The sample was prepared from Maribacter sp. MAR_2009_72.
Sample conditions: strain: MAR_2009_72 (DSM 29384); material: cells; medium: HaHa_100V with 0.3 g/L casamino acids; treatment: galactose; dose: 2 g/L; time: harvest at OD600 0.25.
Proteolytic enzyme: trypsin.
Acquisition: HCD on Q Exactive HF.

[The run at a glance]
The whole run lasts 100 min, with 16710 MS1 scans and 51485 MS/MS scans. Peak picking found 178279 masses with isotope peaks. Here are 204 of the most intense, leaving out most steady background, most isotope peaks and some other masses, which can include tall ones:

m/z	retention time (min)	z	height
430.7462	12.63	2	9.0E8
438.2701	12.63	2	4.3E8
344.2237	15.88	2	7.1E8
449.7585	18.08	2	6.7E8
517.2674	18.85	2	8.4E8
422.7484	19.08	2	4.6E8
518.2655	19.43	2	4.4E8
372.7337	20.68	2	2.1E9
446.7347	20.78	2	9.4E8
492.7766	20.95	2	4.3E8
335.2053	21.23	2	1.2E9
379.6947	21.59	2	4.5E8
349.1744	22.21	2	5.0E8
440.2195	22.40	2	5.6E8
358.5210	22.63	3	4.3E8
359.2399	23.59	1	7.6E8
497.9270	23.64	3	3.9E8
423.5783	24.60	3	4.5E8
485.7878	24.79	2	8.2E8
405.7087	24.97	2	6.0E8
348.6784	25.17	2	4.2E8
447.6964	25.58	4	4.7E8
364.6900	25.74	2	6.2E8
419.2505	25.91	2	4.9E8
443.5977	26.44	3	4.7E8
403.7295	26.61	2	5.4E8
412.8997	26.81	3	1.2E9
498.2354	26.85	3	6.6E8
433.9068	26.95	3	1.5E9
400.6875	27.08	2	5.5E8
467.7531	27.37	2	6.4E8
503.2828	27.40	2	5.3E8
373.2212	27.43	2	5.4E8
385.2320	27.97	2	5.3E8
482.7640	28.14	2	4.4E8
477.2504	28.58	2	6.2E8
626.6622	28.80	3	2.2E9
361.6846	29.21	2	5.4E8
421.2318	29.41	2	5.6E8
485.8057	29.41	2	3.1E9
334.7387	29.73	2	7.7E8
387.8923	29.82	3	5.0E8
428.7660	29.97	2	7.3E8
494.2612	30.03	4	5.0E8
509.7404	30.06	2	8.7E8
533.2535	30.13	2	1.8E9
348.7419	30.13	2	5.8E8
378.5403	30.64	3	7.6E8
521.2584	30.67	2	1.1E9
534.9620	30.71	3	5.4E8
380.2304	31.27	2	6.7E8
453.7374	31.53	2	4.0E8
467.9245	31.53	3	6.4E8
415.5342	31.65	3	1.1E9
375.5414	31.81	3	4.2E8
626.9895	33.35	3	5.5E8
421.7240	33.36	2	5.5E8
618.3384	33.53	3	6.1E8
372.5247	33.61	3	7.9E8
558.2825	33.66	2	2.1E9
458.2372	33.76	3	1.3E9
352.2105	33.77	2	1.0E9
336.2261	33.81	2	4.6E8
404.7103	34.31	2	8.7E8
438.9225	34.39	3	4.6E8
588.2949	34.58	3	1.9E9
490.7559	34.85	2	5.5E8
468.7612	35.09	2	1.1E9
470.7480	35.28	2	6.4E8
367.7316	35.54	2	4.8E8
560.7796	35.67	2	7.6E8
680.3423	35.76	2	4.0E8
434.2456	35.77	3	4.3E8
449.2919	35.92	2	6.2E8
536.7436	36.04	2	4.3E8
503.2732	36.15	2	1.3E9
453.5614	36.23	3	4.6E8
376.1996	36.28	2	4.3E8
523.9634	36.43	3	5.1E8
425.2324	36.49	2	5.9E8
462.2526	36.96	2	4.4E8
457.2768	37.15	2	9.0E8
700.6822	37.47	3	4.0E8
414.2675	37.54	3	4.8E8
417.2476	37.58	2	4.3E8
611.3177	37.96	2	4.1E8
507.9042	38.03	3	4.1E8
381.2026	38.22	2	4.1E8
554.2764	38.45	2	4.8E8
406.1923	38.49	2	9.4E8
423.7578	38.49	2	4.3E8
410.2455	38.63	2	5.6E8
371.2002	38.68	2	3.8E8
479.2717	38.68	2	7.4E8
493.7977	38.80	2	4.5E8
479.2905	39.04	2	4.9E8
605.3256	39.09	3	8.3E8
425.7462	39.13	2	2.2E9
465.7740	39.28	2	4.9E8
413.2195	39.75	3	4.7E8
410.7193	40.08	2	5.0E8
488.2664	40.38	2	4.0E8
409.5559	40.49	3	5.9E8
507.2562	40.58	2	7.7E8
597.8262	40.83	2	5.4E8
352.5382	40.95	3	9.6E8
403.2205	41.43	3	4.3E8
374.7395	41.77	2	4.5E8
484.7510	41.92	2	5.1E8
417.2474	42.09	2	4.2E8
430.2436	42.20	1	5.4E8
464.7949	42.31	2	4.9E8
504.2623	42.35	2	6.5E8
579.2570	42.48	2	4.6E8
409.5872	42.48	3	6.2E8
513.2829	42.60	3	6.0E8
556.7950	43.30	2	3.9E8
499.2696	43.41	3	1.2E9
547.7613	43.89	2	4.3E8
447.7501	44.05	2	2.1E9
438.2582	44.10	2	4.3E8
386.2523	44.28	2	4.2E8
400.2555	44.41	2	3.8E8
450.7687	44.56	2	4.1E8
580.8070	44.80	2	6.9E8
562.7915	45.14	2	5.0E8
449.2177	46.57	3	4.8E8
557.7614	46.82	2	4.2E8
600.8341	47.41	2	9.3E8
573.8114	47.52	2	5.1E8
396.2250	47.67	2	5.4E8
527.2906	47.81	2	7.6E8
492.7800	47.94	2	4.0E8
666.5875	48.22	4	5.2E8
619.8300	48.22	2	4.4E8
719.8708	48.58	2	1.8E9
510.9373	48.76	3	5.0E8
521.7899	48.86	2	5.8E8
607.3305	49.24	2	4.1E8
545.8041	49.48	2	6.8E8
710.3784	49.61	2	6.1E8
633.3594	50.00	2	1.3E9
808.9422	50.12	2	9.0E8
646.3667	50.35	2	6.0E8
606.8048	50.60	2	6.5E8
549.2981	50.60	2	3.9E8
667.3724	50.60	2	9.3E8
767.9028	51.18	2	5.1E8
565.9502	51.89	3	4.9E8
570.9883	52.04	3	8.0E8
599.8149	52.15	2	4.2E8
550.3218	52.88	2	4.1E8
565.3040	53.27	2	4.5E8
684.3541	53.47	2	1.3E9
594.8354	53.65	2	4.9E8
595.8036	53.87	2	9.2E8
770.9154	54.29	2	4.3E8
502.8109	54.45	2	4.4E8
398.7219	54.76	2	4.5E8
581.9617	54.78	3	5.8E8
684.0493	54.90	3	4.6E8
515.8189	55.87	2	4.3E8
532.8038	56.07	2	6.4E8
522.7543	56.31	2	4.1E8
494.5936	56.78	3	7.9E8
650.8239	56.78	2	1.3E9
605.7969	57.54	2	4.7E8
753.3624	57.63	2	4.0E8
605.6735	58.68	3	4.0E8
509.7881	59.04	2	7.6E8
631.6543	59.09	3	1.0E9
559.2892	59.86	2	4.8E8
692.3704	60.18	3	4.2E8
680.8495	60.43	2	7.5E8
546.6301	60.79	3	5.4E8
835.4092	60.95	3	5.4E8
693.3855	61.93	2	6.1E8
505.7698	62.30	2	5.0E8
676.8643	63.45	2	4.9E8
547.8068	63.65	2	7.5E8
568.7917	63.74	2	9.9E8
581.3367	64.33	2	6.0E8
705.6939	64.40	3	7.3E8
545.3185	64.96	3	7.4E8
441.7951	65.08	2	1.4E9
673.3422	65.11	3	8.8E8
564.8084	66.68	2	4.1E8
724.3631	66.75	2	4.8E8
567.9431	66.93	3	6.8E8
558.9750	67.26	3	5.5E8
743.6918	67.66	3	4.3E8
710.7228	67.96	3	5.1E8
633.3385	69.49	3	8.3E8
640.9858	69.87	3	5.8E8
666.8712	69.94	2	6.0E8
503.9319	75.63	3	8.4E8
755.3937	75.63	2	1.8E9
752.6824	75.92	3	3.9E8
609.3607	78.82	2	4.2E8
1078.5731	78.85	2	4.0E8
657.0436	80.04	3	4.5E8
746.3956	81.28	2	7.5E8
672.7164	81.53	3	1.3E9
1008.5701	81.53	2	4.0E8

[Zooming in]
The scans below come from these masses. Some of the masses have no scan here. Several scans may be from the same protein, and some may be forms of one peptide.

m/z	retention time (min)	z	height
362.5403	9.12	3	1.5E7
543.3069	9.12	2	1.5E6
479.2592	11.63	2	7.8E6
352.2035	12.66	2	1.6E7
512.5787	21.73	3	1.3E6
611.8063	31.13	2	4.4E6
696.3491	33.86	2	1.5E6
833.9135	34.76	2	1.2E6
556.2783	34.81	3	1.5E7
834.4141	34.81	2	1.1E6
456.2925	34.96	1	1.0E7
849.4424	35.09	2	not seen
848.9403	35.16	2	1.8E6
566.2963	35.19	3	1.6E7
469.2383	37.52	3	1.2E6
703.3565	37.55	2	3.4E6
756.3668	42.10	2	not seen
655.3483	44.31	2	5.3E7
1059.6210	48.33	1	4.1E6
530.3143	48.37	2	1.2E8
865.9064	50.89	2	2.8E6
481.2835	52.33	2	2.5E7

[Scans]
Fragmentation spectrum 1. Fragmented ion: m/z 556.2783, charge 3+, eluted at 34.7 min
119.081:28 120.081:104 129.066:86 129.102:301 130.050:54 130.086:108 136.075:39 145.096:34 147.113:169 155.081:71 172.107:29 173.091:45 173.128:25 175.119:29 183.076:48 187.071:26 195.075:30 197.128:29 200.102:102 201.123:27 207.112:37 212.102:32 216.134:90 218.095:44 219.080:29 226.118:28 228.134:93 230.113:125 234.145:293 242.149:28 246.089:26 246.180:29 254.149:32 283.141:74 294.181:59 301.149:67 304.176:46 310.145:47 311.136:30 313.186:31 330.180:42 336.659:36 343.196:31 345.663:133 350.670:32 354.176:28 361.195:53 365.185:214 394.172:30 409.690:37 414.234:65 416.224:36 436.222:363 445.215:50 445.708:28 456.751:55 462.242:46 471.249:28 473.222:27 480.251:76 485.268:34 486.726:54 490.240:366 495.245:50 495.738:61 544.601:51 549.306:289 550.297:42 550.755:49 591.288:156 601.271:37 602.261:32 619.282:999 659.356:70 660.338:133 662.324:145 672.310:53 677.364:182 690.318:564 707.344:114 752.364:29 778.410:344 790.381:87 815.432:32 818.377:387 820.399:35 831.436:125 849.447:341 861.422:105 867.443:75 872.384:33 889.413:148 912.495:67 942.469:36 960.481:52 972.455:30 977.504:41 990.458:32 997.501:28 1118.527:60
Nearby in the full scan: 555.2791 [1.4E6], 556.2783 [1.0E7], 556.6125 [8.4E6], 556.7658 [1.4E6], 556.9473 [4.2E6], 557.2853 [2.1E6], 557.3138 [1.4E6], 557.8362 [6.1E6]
Peptide call: RFGEEAQATQIAMSK (confidence 0.99)
Peak identities: F immonium = 120.081, y(1)-H2O = 129.102, y(1)-NH3 = 130.086, int. AT-CO = 145.096, y(1) = 147.113, int. AT-H2O = 155.081, int. AQ-CO = 172.107, int. AT = 173.091, int. GE = 187.071, int. AQ = 200.102, int. TQ-H2O = 212.102, y(2)-H2O = 216.134, int. MS = 219.080, int. TQ = 230.113, y(2) = 234.145, int. QI = 242.149, int. QAT-H2O = 283.141, int. QAT = 301.149, b(2) = 304.176, b(5)++ = 310.145, int. QIA = 313.186, y(6)-H2O++ = 330.180, b(6)-H2O++ = 336.659, int. TQI = 343.196, b(6)++ = 345.663, b(3) = 361.195, y(3) = 365.185, b(7)++ = 409.690, int. ATQI = 414.234, y(8)-H2O++ = 416.224, y(4) = 436.222, b(8)++ = 445.215, a(4) = 462.242, y(9)-H2O++ = 480.251, b(9)-H2O++ = 486.726, b(4) = 490.240, b(9)++ = 495.738, y(5) = 549.306, b(10)-H2O++ = 550.755, a(5) = 591.288, b(5)-H2O = 601.271, b(5)-NH3 = 602.261, b(5) = 619.282, y(6)-H2O = 659.356, y(6)-NH3 = 660.338, a(6) = 662.324, b(6)-H2O = 672.310, y(6) = 677.364, b(6) = 690.318, y(7) = 778.410, a(7) = 790.381, b(7) = 818.377, y(8)-H2O = 831.436, y(8) = 849.447, a(8) = 861.422, b(8)-NH3 = 872.384, b(8) = 889.413, y(9)-NH3 = 960.481, b(9)-H2O = 972.455, y(9) = 977.504, b(9) = 990.458, b(10) = 1118.527

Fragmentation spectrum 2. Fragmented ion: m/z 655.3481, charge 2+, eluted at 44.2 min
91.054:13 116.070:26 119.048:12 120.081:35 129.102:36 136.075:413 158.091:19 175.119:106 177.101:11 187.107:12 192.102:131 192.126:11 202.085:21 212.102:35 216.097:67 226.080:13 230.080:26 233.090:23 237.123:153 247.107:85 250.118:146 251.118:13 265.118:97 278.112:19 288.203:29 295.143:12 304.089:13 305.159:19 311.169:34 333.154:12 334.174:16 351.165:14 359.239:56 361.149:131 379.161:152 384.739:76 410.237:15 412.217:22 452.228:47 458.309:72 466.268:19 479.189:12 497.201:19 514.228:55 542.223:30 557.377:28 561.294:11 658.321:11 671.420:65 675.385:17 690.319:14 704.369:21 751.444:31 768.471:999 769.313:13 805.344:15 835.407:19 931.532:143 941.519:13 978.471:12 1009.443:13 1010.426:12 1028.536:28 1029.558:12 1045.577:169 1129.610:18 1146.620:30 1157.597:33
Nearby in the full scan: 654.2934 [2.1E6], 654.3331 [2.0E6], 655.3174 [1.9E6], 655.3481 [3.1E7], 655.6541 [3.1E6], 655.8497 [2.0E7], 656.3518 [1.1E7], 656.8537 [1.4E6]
Peptide call: YTNYPNVVALR (confidence 0.99)
Peak identities: Y immonium = 136.075, y(1)-NH3 = 158.091, y(1) = 175.119, int. PN = 212.102, int. TN = 216.097, a(2) = 237.123, b(2)-H2O = 247.107, int. NY-CO = 250.118, b(2) = 265.118, int. NY = 278.112, y(2) = 288.203, int. PNV = 311.169, a(3) = 351.165, y(3) = 359.239, b(3)-H2O = 361.149, b(3) = 379.161, y(7)++ = 384.739, int. PNVV = 410.237, y(4) = 458.309, y(8)++ = 466.268, a(4) = 514.228, b(4) = 542.223, y(5) = 557.377, y(6) = 671.420, y(7)-NH3 = 751.444, y(7) = 768.471, y(8) = 931.532, y(9) = 1045.577, y(10) = 1146.620

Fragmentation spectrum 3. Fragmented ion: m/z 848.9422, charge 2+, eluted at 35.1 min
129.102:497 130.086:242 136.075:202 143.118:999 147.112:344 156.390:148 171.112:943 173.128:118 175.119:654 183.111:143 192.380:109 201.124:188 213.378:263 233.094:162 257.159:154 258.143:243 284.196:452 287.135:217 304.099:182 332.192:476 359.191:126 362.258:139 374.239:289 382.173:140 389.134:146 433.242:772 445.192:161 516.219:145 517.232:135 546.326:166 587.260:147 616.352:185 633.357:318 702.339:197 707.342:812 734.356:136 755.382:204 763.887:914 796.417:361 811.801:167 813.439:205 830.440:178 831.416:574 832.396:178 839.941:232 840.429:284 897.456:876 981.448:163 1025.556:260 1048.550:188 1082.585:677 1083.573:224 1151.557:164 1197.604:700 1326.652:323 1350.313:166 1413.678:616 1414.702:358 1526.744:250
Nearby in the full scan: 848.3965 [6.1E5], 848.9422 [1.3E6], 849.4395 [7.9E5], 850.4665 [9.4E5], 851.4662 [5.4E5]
Peptide call: AVLSEDGKTYSITGQK (confidence 0.99)
Peak identities: y(1)-H2O = 129.102, y(1)-NH3 = 130.086, Y immonium = 136.075, a(2) = 143.118, y(1) = 147.112, b(2) = 171.112, int. LS-CO = 173.128, int. LS-H2O = 183.111, int. LS = 201.124, y(2)-H2O = 257.159, y(2)-NH3 = 258.143, b(3) = 284.196, int. TGQ = 287.135, y(3) = 332.192, int. SITG = 359.191, y(4) = 433.242, int. LSED = 445.192, y(5) = 546.326, y(6) = 633.357, y(13)++ = 707.342, y(14)-NH3++ = 755.382, y(14)++ = 763.887, y(7) = 796.417, prec-H2O++ = 839.941, prec-NH3++ = 840.429, y(8) = 897.456, y(9) = 1025.556, y(10) = 1082.585, b(11) = 1151.557, y(11) = 1197.604, y(12) = 1326.652, y(13) = 1413.678, y(14) = 1526.744

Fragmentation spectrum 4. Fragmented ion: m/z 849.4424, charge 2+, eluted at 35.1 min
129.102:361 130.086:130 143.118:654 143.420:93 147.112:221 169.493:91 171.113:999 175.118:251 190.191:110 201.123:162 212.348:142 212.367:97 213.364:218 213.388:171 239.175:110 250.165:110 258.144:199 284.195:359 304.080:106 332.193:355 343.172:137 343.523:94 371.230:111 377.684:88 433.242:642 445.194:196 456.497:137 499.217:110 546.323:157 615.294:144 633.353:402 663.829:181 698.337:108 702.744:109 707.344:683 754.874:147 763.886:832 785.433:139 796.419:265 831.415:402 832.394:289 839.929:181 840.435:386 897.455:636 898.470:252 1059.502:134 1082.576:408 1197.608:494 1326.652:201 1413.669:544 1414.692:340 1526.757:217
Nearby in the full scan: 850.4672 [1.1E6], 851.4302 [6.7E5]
Peptide call: AVLSEDGKTYSITGQK selected as M+1 (confidence 0.99)
Peak identities: y(1)-H2O = 129.102, y(1)-NH3 = 130.086, a(2) = 143.118, y(1) = 147.112, b(2) = 171.113, int. LS = 201.123, y(2)-NH3 = 258.144, b(3) = 284.195, y(3) = 332.193, b(4) = 371.230, y(4) = 433.242, int. LSED = 445.194, y(5) = 546.323, b(6) = 615.294, y(6) = 633.353, y(12)++ = 663.829, y(13)-H2O++ = 698.337, y(13)++ = 707.344, y(14)-H2O++ = 754.874, y(14)++ = 763.886, y(7) = 796.419, prec-H2O++ = 839.929, prec-NH3++ = 840.435, y(8) = 897.455, y(10) = 1082.576, y(11) = 1197.608, y(12) = 1326.652, y(13) = 1413.669, y(14) = 1526.757

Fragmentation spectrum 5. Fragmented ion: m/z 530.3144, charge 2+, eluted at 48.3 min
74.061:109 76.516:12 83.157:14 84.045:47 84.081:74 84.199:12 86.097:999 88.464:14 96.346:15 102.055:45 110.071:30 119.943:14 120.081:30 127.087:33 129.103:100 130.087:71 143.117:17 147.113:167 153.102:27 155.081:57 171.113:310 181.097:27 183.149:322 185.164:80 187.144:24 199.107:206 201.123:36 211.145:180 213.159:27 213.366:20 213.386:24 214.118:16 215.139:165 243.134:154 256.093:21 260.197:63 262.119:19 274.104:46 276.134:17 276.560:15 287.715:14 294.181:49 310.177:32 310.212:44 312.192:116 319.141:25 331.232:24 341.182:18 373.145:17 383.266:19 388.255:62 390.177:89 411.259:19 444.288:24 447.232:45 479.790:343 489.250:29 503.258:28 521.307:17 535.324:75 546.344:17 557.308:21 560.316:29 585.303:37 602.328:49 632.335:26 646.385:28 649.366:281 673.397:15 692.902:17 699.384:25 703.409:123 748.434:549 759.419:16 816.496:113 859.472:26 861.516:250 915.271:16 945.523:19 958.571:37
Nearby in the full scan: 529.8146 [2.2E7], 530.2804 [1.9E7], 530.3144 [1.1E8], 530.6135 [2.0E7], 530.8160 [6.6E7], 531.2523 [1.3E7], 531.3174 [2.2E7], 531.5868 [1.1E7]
Peptide call: TPIVNFGAIK (confidence 0.99)
Peak identities: a(1) = 74.061, K-NH3 immonium = 84.081, L/I immonium = 86.097, F immonium = 120.081, y(1)-H2O = 129.103, y(1)-NH3 = 130.087, y(1) = 147.113, a(2) = 171.113, b(2)-H2O = 181.097, int. PI-CO = 183.149, int. IV-CO = 185.164, b(2) = 199.107, int. PI = 211.145, int. IV = 213.159, int. VN = 214.118, y(2) = 260.197, int. NF = 262.119, int. FGA = 276.134, b(3)-H2O = 294.181, int. PIV = 310.212, b(3) = 312.192, int. NFG = 319.141, y(3) = 331.232, a(4) = 383.266, y(4) = 388.255, int. NFGA = 390.177, b(4) = 411.259, y(9)++ = 479.790, prec-H2O++ = 521.307, y(5) = 535.324, y(6)-NH3 = 632.335, y(6) = 649.366, y(7) = 748.434, y(8) = 861.516, y(9) = 958.571
Probable co-eluting peptide: IGDTLTEGEILHYK, 3+, precursor 530.28. Ions: y(2) = 310.177, y(3) = 447.232, y(4) = 560.316, y(5) = 673.397, y(7) = 859.472

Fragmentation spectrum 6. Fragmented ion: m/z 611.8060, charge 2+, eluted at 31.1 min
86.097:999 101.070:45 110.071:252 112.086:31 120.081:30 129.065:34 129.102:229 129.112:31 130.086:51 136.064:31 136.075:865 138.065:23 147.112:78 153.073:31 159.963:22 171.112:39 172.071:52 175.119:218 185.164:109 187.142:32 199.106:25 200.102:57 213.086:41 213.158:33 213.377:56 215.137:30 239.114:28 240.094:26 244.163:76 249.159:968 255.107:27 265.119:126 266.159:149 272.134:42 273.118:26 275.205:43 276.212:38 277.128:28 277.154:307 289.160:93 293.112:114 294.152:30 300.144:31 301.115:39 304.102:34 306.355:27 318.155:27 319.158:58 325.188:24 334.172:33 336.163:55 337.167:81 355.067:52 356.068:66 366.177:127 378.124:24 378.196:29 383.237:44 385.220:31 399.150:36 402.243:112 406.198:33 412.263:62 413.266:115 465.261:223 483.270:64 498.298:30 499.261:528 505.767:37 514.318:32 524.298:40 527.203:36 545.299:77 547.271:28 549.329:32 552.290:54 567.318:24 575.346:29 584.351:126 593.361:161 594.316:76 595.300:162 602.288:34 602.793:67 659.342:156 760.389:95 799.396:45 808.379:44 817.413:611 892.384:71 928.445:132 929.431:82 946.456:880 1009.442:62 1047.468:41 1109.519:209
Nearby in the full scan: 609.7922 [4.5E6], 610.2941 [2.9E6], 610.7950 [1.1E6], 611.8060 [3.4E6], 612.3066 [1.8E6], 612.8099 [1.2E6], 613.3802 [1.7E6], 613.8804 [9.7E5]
Peptide call: IYEGTNE[+14.0157]INR (confidence 0.90)
Peak identities: L/I immonium = 86.097, R-NH3 immonium = 112.086, R immonium = 129.112, Y immonium = 136.075, y(1) = 175.119, a(2) = 249.159, int. GTN-H2O = 255.107, int. YE-CO = 265.119, y(2)-NH3 = 272.134, int. GTN = 273.118, b(2) = 277.154, y(2) = 289.160, int. YE = 293.112, a(3) = 378.196, y(3)-NH3 = 385.220, y(3) = 402.243, b(3) = 406.198, y(4) = 545.299, prec-H2O++ = 602.793, y(5) = 659.342, y(6) = 760.389, y(7)-H2O = 799.396, y(7) = 817.413, y(8)-H2O = 928.445, y(8)-NH3 = 929.431, y(8) = 946.456, y(9) = 1109.519

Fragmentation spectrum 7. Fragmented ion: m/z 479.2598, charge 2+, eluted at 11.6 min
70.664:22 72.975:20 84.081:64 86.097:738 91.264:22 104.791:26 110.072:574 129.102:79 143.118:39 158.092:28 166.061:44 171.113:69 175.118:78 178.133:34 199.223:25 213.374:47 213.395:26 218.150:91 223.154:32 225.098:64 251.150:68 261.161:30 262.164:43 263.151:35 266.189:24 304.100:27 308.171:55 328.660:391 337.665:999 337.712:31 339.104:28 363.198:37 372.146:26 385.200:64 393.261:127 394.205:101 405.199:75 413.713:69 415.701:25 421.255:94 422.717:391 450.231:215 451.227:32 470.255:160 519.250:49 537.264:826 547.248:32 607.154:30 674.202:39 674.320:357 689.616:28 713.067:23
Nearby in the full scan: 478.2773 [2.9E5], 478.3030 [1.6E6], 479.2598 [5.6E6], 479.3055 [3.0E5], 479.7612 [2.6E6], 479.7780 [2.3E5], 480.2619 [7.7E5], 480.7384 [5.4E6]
Peptide call: LGIHSSSTR (confidence 0.99)
Peak identities: L/I immonium = 86.097, H immonium = 110.072, a(2) = 143.118, y(1)-NH3 = 158.092, b(2) = 171.113, y(1) = 175.118, int. IH-CO = 223.154, int. HS = 225.098, int. IH = 251.150, b(3)-H2O = 266.189, int. GIH = 308.171, y(6)-H2O++ = 328.660, y(6)++ = 337.665, y(3) = 363.198, y(7)-H2O++ = 385.200, a(4) = 393.261, y(7)++ = 394.205, y(8)-H2O++ = 413.713, b(4) = 421.255, y(8)++ = 422.717, y(4) = 450.231, prec-H2O++ = 470.255, y(5)-H2O = 519.250, y(5) = 537.264, y(6) = 674.320

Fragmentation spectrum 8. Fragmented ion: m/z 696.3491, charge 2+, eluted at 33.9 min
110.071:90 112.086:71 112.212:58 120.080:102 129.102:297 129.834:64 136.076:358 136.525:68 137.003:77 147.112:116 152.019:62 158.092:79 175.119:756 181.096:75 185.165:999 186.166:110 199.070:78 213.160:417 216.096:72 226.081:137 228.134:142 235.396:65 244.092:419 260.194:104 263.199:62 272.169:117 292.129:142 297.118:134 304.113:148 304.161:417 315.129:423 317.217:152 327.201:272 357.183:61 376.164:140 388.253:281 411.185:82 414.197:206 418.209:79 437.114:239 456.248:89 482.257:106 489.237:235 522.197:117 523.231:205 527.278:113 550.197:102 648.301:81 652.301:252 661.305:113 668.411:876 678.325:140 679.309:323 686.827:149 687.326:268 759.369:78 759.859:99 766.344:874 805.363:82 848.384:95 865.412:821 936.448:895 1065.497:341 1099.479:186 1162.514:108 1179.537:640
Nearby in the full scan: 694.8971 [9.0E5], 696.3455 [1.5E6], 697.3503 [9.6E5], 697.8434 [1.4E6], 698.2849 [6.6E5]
Peptide call: VINEAVNYANER (confidence 0.99)
Peak identities: R-NH3 immonium = 112.086, Y immonium = 136.076, y(1)-NH3 = 158.092, y(1) = 175.119, a(2) = 185.165, a(2) iso1 = 186.166, b(2) = 213.160, int. NE-CO = 216.096, int. NE-H2O = 226.081, int. IN = 228.134, int. NE = 244.092, int. NEA-H2O = 297.118, y(2) = 304.161, int. NEA = 315.129, b(3) = 327.201, int. NEAV = 414.197, y(3) = 418.209, b(4) = 456.248, y(4) = 489.237, b(5) = 527.278, y(5) = 652.301, y(6) = 766.344, y(7)-NH3 = 848.384, y(7) = 865.412, y(8) = 936.448, y(9) = 1065.497, y(10)-NH3 = 1162.514, y(10) = 1179.537

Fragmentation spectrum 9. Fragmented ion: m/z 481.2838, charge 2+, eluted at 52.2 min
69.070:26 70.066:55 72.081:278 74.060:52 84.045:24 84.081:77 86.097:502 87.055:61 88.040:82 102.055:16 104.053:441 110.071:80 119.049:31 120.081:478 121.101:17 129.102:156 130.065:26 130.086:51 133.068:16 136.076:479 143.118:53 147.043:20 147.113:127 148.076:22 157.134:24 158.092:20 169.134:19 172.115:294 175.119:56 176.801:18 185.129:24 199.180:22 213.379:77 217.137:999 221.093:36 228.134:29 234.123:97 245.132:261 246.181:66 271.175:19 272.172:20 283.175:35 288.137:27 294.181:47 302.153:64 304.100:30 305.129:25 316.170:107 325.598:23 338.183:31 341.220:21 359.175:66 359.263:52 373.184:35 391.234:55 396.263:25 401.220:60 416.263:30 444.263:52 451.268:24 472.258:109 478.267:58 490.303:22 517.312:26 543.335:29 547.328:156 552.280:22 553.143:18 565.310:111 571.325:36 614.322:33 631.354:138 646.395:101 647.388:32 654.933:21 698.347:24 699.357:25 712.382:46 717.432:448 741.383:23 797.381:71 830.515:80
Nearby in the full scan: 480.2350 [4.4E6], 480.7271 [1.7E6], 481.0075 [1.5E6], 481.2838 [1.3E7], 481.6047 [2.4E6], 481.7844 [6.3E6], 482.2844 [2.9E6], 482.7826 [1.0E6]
Peptide call: MLAVGMLVK (confidence 0.99)
Peak identities: V immonium = 72.081, K-NH3 immonium = 84.081, L/I immonium = 86.097, M immonium = 104.053, y(1)-H2O = 129.102, y(1)-NH3 = 130.086, y(1) = 147.113, int. LA-CO = 157.134, int. LA = 185.129, a(2) = 217.137, int. AVG = 228.134, b(2) = 245.132, y(2) = 246.181, int. VGM = 288.137, int. GML = 302.153, b(3) = 316.170, int. LAVG = 341.220, int. AVGM = 359.175, y(3) = 359.263, int. VGML = 401.220, a(5) = 444.263, b(5) = 472.258, y(4) = 490.303, y(5) = 547.328, y(6) = 646.395, y(7) = 717.432, y(8) = 830.515

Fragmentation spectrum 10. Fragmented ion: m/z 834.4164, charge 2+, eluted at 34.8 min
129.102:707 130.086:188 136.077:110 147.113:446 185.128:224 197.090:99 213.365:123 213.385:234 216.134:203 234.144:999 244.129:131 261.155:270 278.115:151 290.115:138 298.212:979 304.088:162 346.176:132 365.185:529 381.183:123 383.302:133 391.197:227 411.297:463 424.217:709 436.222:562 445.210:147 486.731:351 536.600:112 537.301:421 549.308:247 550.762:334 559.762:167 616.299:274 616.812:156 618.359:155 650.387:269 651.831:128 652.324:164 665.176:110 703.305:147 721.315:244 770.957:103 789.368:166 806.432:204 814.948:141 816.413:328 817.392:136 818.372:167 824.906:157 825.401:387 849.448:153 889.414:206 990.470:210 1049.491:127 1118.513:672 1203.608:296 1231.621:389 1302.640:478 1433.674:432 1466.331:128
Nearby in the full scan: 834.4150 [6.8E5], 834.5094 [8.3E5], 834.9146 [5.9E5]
Peptide call: RFGEEAQATQIAMSK selected as M+1 (confidence 0.99)
Peak identities: y(1)-H2O = 129.102, y(1)-NH3 = 130.086, y(1) = 147.113, int. IA = 185.128, y(2)-H2O = 216.134, y(2) = 234.144, int. AMS = 290.115, y(3) = 365.185, y(4) = 436.222, b(8)++ = 445.210, b(9)-H2O++ = 486.731, y(5) = 549.308, b(10)-H2O++ = 550.762, b(10)++ = 559.762, b(11)++ = 616.299, b(12)++ = 651.831, b(7) = 818.372, prec-H2O++ = 824.906, prec-NH3++ = 825.401, y(8) = 849.448, b(8) = 889.414, b(9) = 990.470, b(10) = 1118.513, a(11) = 1203.608, b(11) = 1231.621, b(12) = 1302.640, b(13) = 1433.674

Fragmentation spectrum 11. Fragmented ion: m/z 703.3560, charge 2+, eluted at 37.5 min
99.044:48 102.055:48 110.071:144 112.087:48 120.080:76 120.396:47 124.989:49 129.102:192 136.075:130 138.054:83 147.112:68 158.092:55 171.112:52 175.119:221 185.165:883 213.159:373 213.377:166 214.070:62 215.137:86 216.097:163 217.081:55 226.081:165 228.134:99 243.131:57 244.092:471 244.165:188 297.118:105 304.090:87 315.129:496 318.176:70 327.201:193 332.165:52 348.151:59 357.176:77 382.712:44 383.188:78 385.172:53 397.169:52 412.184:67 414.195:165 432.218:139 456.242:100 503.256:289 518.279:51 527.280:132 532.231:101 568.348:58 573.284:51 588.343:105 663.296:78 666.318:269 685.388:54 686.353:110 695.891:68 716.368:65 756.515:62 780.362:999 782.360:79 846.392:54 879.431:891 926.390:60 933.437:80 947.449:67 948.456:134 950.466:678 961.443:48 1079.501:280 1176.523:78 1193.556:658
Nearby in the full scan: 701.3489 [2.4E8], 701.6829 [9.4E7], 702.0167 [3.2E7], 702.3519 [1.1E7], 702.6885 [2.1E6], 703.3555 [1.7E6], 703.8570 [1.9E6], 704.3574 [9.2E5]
Against scan 8, this peptide measures about 14.01 Da heavier. Recurring here: that scan's b(2), b(3), b(4), b(5) and y(1). Shifted by that mass: that scan's y(2) to 318.176, y(3) to 432.218, y(4) to 503.256, y(5) to 666.318, y(6) to 780.362.
Peptide call: VINEAVNYANE[+14.0157]R (confidence 0.90)
Peak identities: E immonium = 102.055, R-NH3 immonium = 112.087, Y immonium = 136.075, y(1)-NH3 = 158.092, int. AV = 171.112, y(1) = 175.119, a(2) = 185.165, b(2) = 213.159, int. NE-CO = 216.097, int. NE-H2O = 226.081, int. IN = 228.134, int. NE = 244.092, int. NEA-H2O = 297.118, int. NEA = 315.129, y(2) = 318.176, b(3) = 327.201, int. INE = 357.176, int. NEAV = 414.195, y(3) = 432.218, b(4) = 456.242, y(4) = 503.256, b(5) = 527.280, y(5) = 666.318, y(6) = 780.362, y(7) = 879.431, y(8)-NH3 = 933.437, y(8) = 950.466, y(9) = 1079.501, y(10)-NH3 = 1176.523, y(10) = 1193.556

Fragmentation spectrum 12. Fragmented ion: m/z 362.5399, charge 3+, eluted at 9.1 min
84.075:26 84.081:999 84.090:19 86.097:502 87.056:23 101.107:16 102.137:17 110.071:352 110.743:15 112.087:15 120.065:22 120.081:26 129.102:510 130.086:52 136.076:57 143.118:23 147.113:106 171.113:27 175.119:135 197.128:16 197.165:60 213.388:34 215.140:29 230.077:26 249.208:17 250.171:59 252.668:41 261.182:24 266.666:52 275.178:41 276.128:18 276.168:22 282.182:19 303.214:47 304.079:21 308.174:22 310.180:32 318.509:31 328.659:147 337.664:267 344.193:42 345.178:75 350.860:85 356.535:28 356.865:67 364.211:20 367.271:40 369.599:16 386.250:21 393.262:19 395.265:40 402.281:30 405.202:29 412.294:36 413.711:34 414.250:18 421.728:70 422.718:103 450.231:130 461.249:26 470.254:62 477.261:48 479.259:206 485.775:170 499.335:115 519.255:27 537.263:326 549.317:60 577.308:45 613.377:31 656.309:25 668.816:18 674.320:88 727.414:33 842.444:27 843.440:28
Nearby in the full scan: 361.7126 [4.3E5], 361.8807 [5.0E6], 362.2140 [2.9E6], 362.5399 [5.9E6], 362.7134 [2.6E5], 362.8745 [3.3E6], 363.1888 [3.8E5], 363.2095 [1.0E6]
Relative to scan 7, this peptide measures about 128.09 Da heavier. The peaks in common include that scan's y(1), y(4), y(5), y(6), y(6)++ and y(8)++.
Peptide call: KLGIHSSSTR (confidence 0.99)
Peak identities: K-NH3 immonium = 84.081, L/I immonium = 86.097, a(1) = 101.107, H immonium = 110.071, R-NH3 immonium = 112.087, int. LG-CO = 143.118, int. LG = 171.113, y(1) = 175.119, b(5)-NH3++ = 266.666, b(5)++ = 275.178, y(2) = 276.168, b(3)-NH3 = 282.182, int. GIH = 308.174, b(6)-NH3++ = 310.180, y(6)-H2O++ = 328.659, y(6)++ = 337.664, prec-H2O+++ = 356.535, prec-NH3+++ = 356.865, b(4)-NH3 = 395.265, b(4) = 412.294, y(8)-H2O++ = 413.711, y(8)++ = 422.718, y(4) = 450.231, y(9)-H2O++ = 470.254, y(9)++ = 479.259, y(5)-H2O = 519.255, y(5) = 537.263, y(6)-H2O = 656.309, y(6) = 674.320
Probable co-eluting peptide: IKDNNPVKR, 3+, precursor 361.88. Ions: y(2) = 303.214, y(3) = 402.281, y(4) = 499.335, y(5) = 613.377, y(7) = 842.444

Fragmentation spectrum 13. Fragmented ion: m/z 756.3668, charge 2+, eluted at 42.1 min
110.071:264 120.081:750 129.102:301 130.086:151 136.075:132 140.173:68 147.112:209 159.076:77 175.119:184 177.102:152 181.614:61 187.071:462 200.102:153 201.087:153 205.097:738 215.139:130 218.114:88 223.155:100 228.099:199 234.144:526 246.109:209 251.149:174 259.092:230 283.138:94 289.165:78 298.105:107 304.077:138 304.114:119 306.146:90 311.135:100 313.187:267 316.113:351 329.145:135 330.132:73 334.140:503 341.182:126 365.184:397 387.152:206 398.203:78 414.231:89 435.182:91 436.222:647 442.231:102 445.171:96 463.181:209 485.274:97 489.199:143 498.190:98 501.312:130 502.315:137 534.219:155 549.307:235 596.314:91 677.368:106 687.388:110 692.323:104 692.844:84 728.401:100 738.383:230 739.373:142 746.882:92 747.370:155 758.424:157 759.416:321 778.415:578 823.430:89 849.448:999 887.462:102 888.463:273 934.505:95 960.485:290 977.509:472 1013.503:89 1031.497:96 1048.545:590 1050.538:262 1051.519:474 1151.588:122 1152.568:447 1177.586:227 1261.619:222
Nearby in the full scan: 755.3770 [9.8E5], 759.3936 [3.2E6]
Peptide call: FGEEAQATQIAMSK selected as M+1 (confidence 0.99)
Peak identities: F immonium = 120.081, y(1)-H2O = 129.102, y(1)-NH3 = 130.086, y(1) = 147.112, int. GE-CO = 159.076, a(2) = 177.102, int. GE = 187.071, int. AQ = 200.102, int. EA = 201.087, b(2) = 205.097, y(2) = 234.144, int. EE = 259.092, int. GEE-H2O = 298.105, a(3) = 306.146, int. EAQ-H2O = 311.135, int. QIA = 313.187, int. GEE = 316.113, int. EAQ = 329.145, int. EEA = 330.132, b(3) = 334.140, y(3) = 365.184, int. GEEA = 387.152, int. ATQI = 414.231, y(4) = 436.222, b(4)-H2O = 445.171, b(4) = 463.181, b(5) = 534.219, y(5) = 549.307, y(6) = 677.368, y(7) = 778.415, y(8) = 849.448, y(9)-NH3 = 960.485, y(9) = 977.509, y(10) = 1048.545, y(11) = 1177.586

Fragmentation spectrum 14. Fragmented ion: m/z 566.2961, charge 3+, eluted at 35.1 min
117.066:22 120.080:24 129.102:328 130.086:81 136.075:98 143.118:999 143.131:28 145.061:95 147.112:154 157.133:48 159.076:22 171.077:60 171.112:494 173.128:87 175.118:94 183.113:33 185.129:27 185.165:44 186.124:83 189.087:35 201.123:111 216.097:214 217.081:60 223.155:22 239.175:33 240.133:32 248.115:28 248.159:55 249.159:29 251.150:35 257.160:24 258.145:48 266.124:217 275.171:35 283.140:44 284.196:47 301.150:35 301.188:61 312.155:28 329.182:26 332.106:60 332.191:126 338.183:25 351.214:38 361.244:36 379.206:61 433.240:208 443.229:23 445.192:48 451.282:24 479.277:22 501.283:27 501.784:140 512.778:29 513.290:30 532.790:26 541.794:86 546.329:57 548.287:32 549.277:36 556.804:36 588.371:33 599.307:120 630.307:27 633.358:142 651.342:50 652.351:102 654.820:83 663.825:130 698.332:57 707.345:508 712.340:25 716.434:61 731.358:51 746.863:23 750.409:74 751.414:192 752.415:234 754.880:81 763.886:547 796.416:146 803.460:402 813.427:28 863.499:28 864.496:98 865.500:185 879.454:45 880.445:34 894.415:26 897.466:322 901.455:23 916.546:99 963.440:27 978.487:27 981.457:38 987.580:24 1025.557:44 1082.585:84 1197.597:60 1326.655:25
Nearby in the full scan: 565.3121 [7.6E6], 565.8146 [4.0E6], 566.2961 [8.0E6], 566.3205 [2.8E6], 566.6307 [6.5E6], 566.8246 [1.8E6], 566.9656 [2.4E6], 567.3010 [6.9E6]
The same neutral mass as scan 3, at another charge and at about the same time. The peaks in common include scan 3's y(7), y(8), y(9), y(10), y(11), y(12), y(13)++ and y(14)++.
Peptide call: AVLSEDGKTYSITGQK (confidence 0.99)
Peak identities: y(1)-H2O = 129.102, y(1)-NH3 = 130.086, Y immonium = 136.075, a(2) = 143.118, y(1) = 147.112, int. TG = 159.076, b(2) = 171.112, int. LS-CO = 173.128, int. LS-H2O = 183.113, int. GK = 186.124, int. SE-CO = 189.087, int. LS = 201.123, int. SE = 217.081, y(2)-H2O = 257.160, y(2)-NH3 = 258.145, y(2) = 275.171, b(3) = 284.196, int. DGK = 301.150, int. SED = 332.106, y(3) = 332.191, y(4) = 433.240, int. LSED = 445.192, y(9)++ = 513.290, y(10)-H2O++ = 532.790, y(10)++ = 541.794, y(5) = 546.329, y(11)++ = 599.307, y(6) = 633.358, y(12)-H2O++ = 654.820, y(12)++ = 663.825, y(13)-H2O++ = 698.332, y(13)++ = 707.345, y(14)-H2O++ = 754.880, y(14)++ = 763.886, y(7) = 796.416, y(15)++ = 813.427, y(8)-H2O = 879.454, y(8)-NH3 = 880.445, y(8) = 897.466, b(9) = 901.455, y(9) = 1025.557, y(10) = 1082.585, y(11) = 1197.597, y(12) = 1326.655
Probable co-eluting peptide: SGAISQNLLTK, 2+, precursor 566.32. Ions: b(2) = 145.061, b(3) = 216.097, y(2) = 248.159, b(4) = 329.182, y(3) = 361.244, y(5) = 588.371, y(7) = 803.460, y(8) = 916.546, y(9) = 987.580

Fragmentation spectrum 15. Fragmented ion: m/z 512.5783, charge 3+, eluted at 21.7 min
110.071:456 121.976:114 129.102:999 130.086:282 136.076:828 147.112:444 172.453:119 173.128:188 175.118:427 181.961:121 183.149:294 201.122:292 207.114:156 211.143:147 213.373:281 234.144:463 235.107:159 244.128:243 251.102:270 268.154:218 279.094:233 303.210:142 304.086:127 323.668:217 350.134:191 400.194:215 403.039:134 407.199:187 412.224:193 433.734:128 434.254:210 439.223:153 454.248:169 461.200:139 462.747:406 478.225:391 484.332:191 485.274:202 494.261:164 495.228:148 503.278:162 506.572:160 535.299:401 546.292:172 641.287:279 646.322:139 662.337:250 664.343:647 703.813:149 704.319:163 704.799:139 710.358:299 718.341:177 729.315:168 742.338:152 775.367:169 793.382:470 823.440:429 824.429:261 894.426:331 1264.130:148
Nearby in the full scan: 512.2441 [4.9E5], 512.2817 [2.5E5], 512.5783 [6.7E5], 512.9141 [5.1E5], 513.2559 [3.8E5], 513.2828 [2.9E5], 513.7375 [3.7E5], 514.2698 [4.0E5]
Peptide call: KDYAYTEETMRK selected as M+1 (confidence 0.99)
Peak identities: y(1)-H2O = 129.102, y(1)-NH3 = 130.086, Y immonium = 136.076, y(1) = 147.112, b(2) = 244.128, y(4)++ = 268.154, y(2) = 303.210, y(5)-H2O++ = 323.668, int. DYA = 350.134, y(3) = 434.254, b(4)-NH3 = 461.200, b(4) = 478.225, prec-NH3+++ = 506.572, y(4) = 535.299, b(5) = 641.287, y(5)-H2O = 646.322, y(5) = 664.343, y(11)++ = 703.813, y(11)++ iso1 = 704.319, b(6) = 742.338, y(6)-H2O = 775.367, y(6) = 793.382, y(7) = 894.426

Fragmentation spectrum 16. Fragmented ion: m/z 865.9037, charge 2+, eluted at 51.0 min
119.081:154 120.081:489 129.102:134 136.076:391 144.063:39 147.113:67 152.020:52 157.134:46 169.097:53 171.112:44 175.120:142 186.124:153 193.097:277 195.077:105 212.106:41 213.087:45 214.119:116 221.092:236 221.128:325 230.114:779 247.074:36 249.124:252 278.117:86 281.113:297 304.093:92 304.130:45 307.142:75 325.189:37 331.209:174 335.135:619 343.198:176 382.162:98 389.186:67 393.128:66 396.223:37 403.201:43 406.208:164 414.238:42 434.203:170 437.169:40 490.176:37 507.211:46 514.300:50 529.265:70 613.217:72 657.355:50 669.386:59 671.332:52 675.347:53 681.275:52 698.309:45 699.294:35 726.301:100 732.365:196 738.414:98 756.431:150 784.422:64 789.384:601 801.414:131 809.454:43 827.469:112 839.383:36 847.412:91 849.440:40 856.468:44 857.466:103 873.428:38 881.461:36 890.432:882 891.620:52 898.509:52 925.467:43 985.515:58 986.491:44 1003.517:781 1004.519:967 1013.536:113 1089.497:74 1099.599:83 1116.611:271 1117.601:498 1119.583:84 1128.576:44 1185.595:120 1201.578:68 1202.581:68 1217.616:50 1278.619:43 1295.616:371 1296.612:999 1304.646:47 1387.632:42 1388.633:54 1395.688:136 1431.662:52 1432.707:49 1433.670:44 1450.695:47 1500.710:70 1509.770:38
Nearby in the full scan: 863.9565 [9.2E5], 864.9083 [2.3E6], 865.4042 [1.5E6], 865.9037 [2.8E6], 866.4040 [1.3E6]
Peptide call: TQIADKVAADN[+0.9840]GYTFD selected as M+1 (confidence 0.90)
Peak identities: F immonium = 120.081, Y immonium = 136.076, b(2)-H2O = 212.106, b(2)-NH3 = 213.087, b(2) = 230.114, y(2) = 281.113, b(3)-H2O = 325.189, b(3) = 343.198, y(3) = 382.162, b(4)-H2O = 396.223, b(4) = 414.238, int. N[+0.9840]GYT = 437.169, b(5) = 529.265, b(6) = 657.355, b(7)-H2O = 738.414, b(7) = 756.431, b(8)-H2O = 809.454, b(8) = 827.469, b(9)-NH3 = 881.461, b(9) = 898.509, b(10) = 1013.536, b(11) = 1128.576, b(12) = 1185.595, y(13) = 1387.632, y(13) iso1 = 1388.633, b(14)-H2O = 1431.662, y(14) = 1500.710

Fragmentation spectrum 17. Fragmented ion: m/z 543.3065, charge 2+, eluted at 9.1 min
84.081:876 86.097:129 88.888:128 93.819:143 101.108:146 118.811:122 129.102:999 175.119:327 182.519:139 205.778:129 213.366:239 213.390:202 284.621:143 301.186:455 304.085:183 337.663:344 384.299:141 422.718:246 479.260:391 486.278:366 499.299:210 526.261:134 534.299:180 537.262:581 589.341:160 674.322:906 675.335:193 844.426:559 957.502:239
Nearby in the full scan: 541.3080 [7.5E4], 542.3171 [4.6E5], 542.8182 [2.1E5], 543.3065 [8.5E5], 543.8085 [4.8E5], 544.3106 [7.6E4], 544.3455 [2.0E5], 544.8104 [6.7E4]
Same neutral mass as scan 12, in a different charge state and at about the same time. Recurring here: scan 12's y(1), y(5), y(6), y(6)++, y(8)++ and y(9)++.
Peptide call: KLGIHSSSTR (confidence 0.99)
Peak identities: K-NH3 immonium = 84.081, L/I immonium = 86.097, a(1) = 101.108, y(1) = 175.119, y(6)++ = 337.663, y(8)++ = 422.718, y(9)++ = 479.260, prec-H2O++ = 534.299, y(5) = 537.262, y(6) = 674.322, y(8) = 844.426, y(9) = 957.502

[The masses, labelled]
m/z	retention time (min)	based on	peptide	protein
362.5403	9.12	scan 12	KLGIHSSSTR	Acyl-CoA dehydrogenase (A0ABY0U8A0)
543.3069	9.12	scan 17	KLGIHSSSTR	Acyl-CoA dehydrogenase (A0ABY0U8A0)
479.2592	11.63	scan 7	LGIHSSSTR	Acyl-CoA dehydrogenase (A0ABY0U8A0)
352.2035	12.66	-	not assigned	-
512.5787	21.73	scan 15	KDYAYTEETMRK selected as M+1	Acyl-CoA dehydrogenase (A0ABY0U8A0)
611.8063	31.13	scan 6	IYEGTNE[+14.0157]INR	Acyl-CoA dehydrogenase (A0ABY0U8A0)
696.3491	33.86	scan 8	VINEAVNYANER	Acyl-CoA dehydrogenase (A0ABY0U8A0)
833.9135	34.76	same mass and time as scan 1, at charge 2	RFGEEAQATQIAMSK	Acyl-CoA dehydrogenase (A0ABY0U8A0)
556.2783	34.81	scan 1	RFGEEAQATQIAMSK	Acyl-CoA dehydrogenase (A0ABY0U8A0)
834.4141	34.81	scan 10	RFGEEAQATQIAMSK selected as M+1	Acyl-CoA dehydrogenase (A0ABY0U8A0)
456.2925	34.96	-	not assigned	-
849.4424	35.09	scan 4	AVLSEDGKTYSITGQK selected as M+1	Acyl-CoA dehydrogenase (A0ABY0U8A0)
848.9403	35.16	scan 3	AVLSEDGKTYSITGQK	Acyl-CoA dehydrogenase (A0ABY0U8A0)
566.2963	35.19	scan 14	AVLSEDGKTYSITGQK	Acyl-CoA dehydrogenase (A0ABY0U8A0)
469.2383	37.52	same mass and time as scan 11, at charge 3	VINEAVNYANE[+14.0157]R	Acyl-CoA dehydrogenase (A0ABY0U8A0)
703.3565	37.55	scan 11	VINEAVNYANE[+14.0157]R	Acyl-CoA dehydrogenase (A0ABY0U8A0)
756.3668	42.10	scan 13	FGEEAQATQIAMSK selected as M+1	Acyl-CoA dehydrogenase (A0ABY0U8A0)
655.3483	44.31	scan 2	YTNYPNVVALR	Acyl-CoA dehydrogenase (A0ABY0U8A0)
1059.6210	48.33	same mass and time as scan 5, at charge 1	TPIVNFGAIK	Acyl-CoA dehydrogenase (A0ABY0U8A0)
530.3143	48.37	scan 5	TPIVNFGAIK	Acyl-CoA dehydrogenase (A0ABY0U8A0)
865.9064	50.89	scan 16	TQIADKVAADN[+0.9840]GYTFD selected as M+1	Acyl-CoA dehydrogenase (A0ABY0U8A0)
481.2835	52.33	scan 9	MLAVGMLVK	Acyl-CoA dehydrogenase (A0ABY0U8A0)

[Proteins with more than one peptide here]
- Scans 1, 2, 3, 4, 5, 6, 7, 8, 9, 10, 11, 12, 13, 14, 15, 16 and 17: 12 peptides of Acyl-CoA dehydrogenase (SAMN05192545_1029, A0ABY0U8A0, Maribacter dokdonensis). These scans cover residues 61-72, 169-184, 229-238, 285-296, 301-310, 408-426, 523-537 and 577-603 of its 603 residues.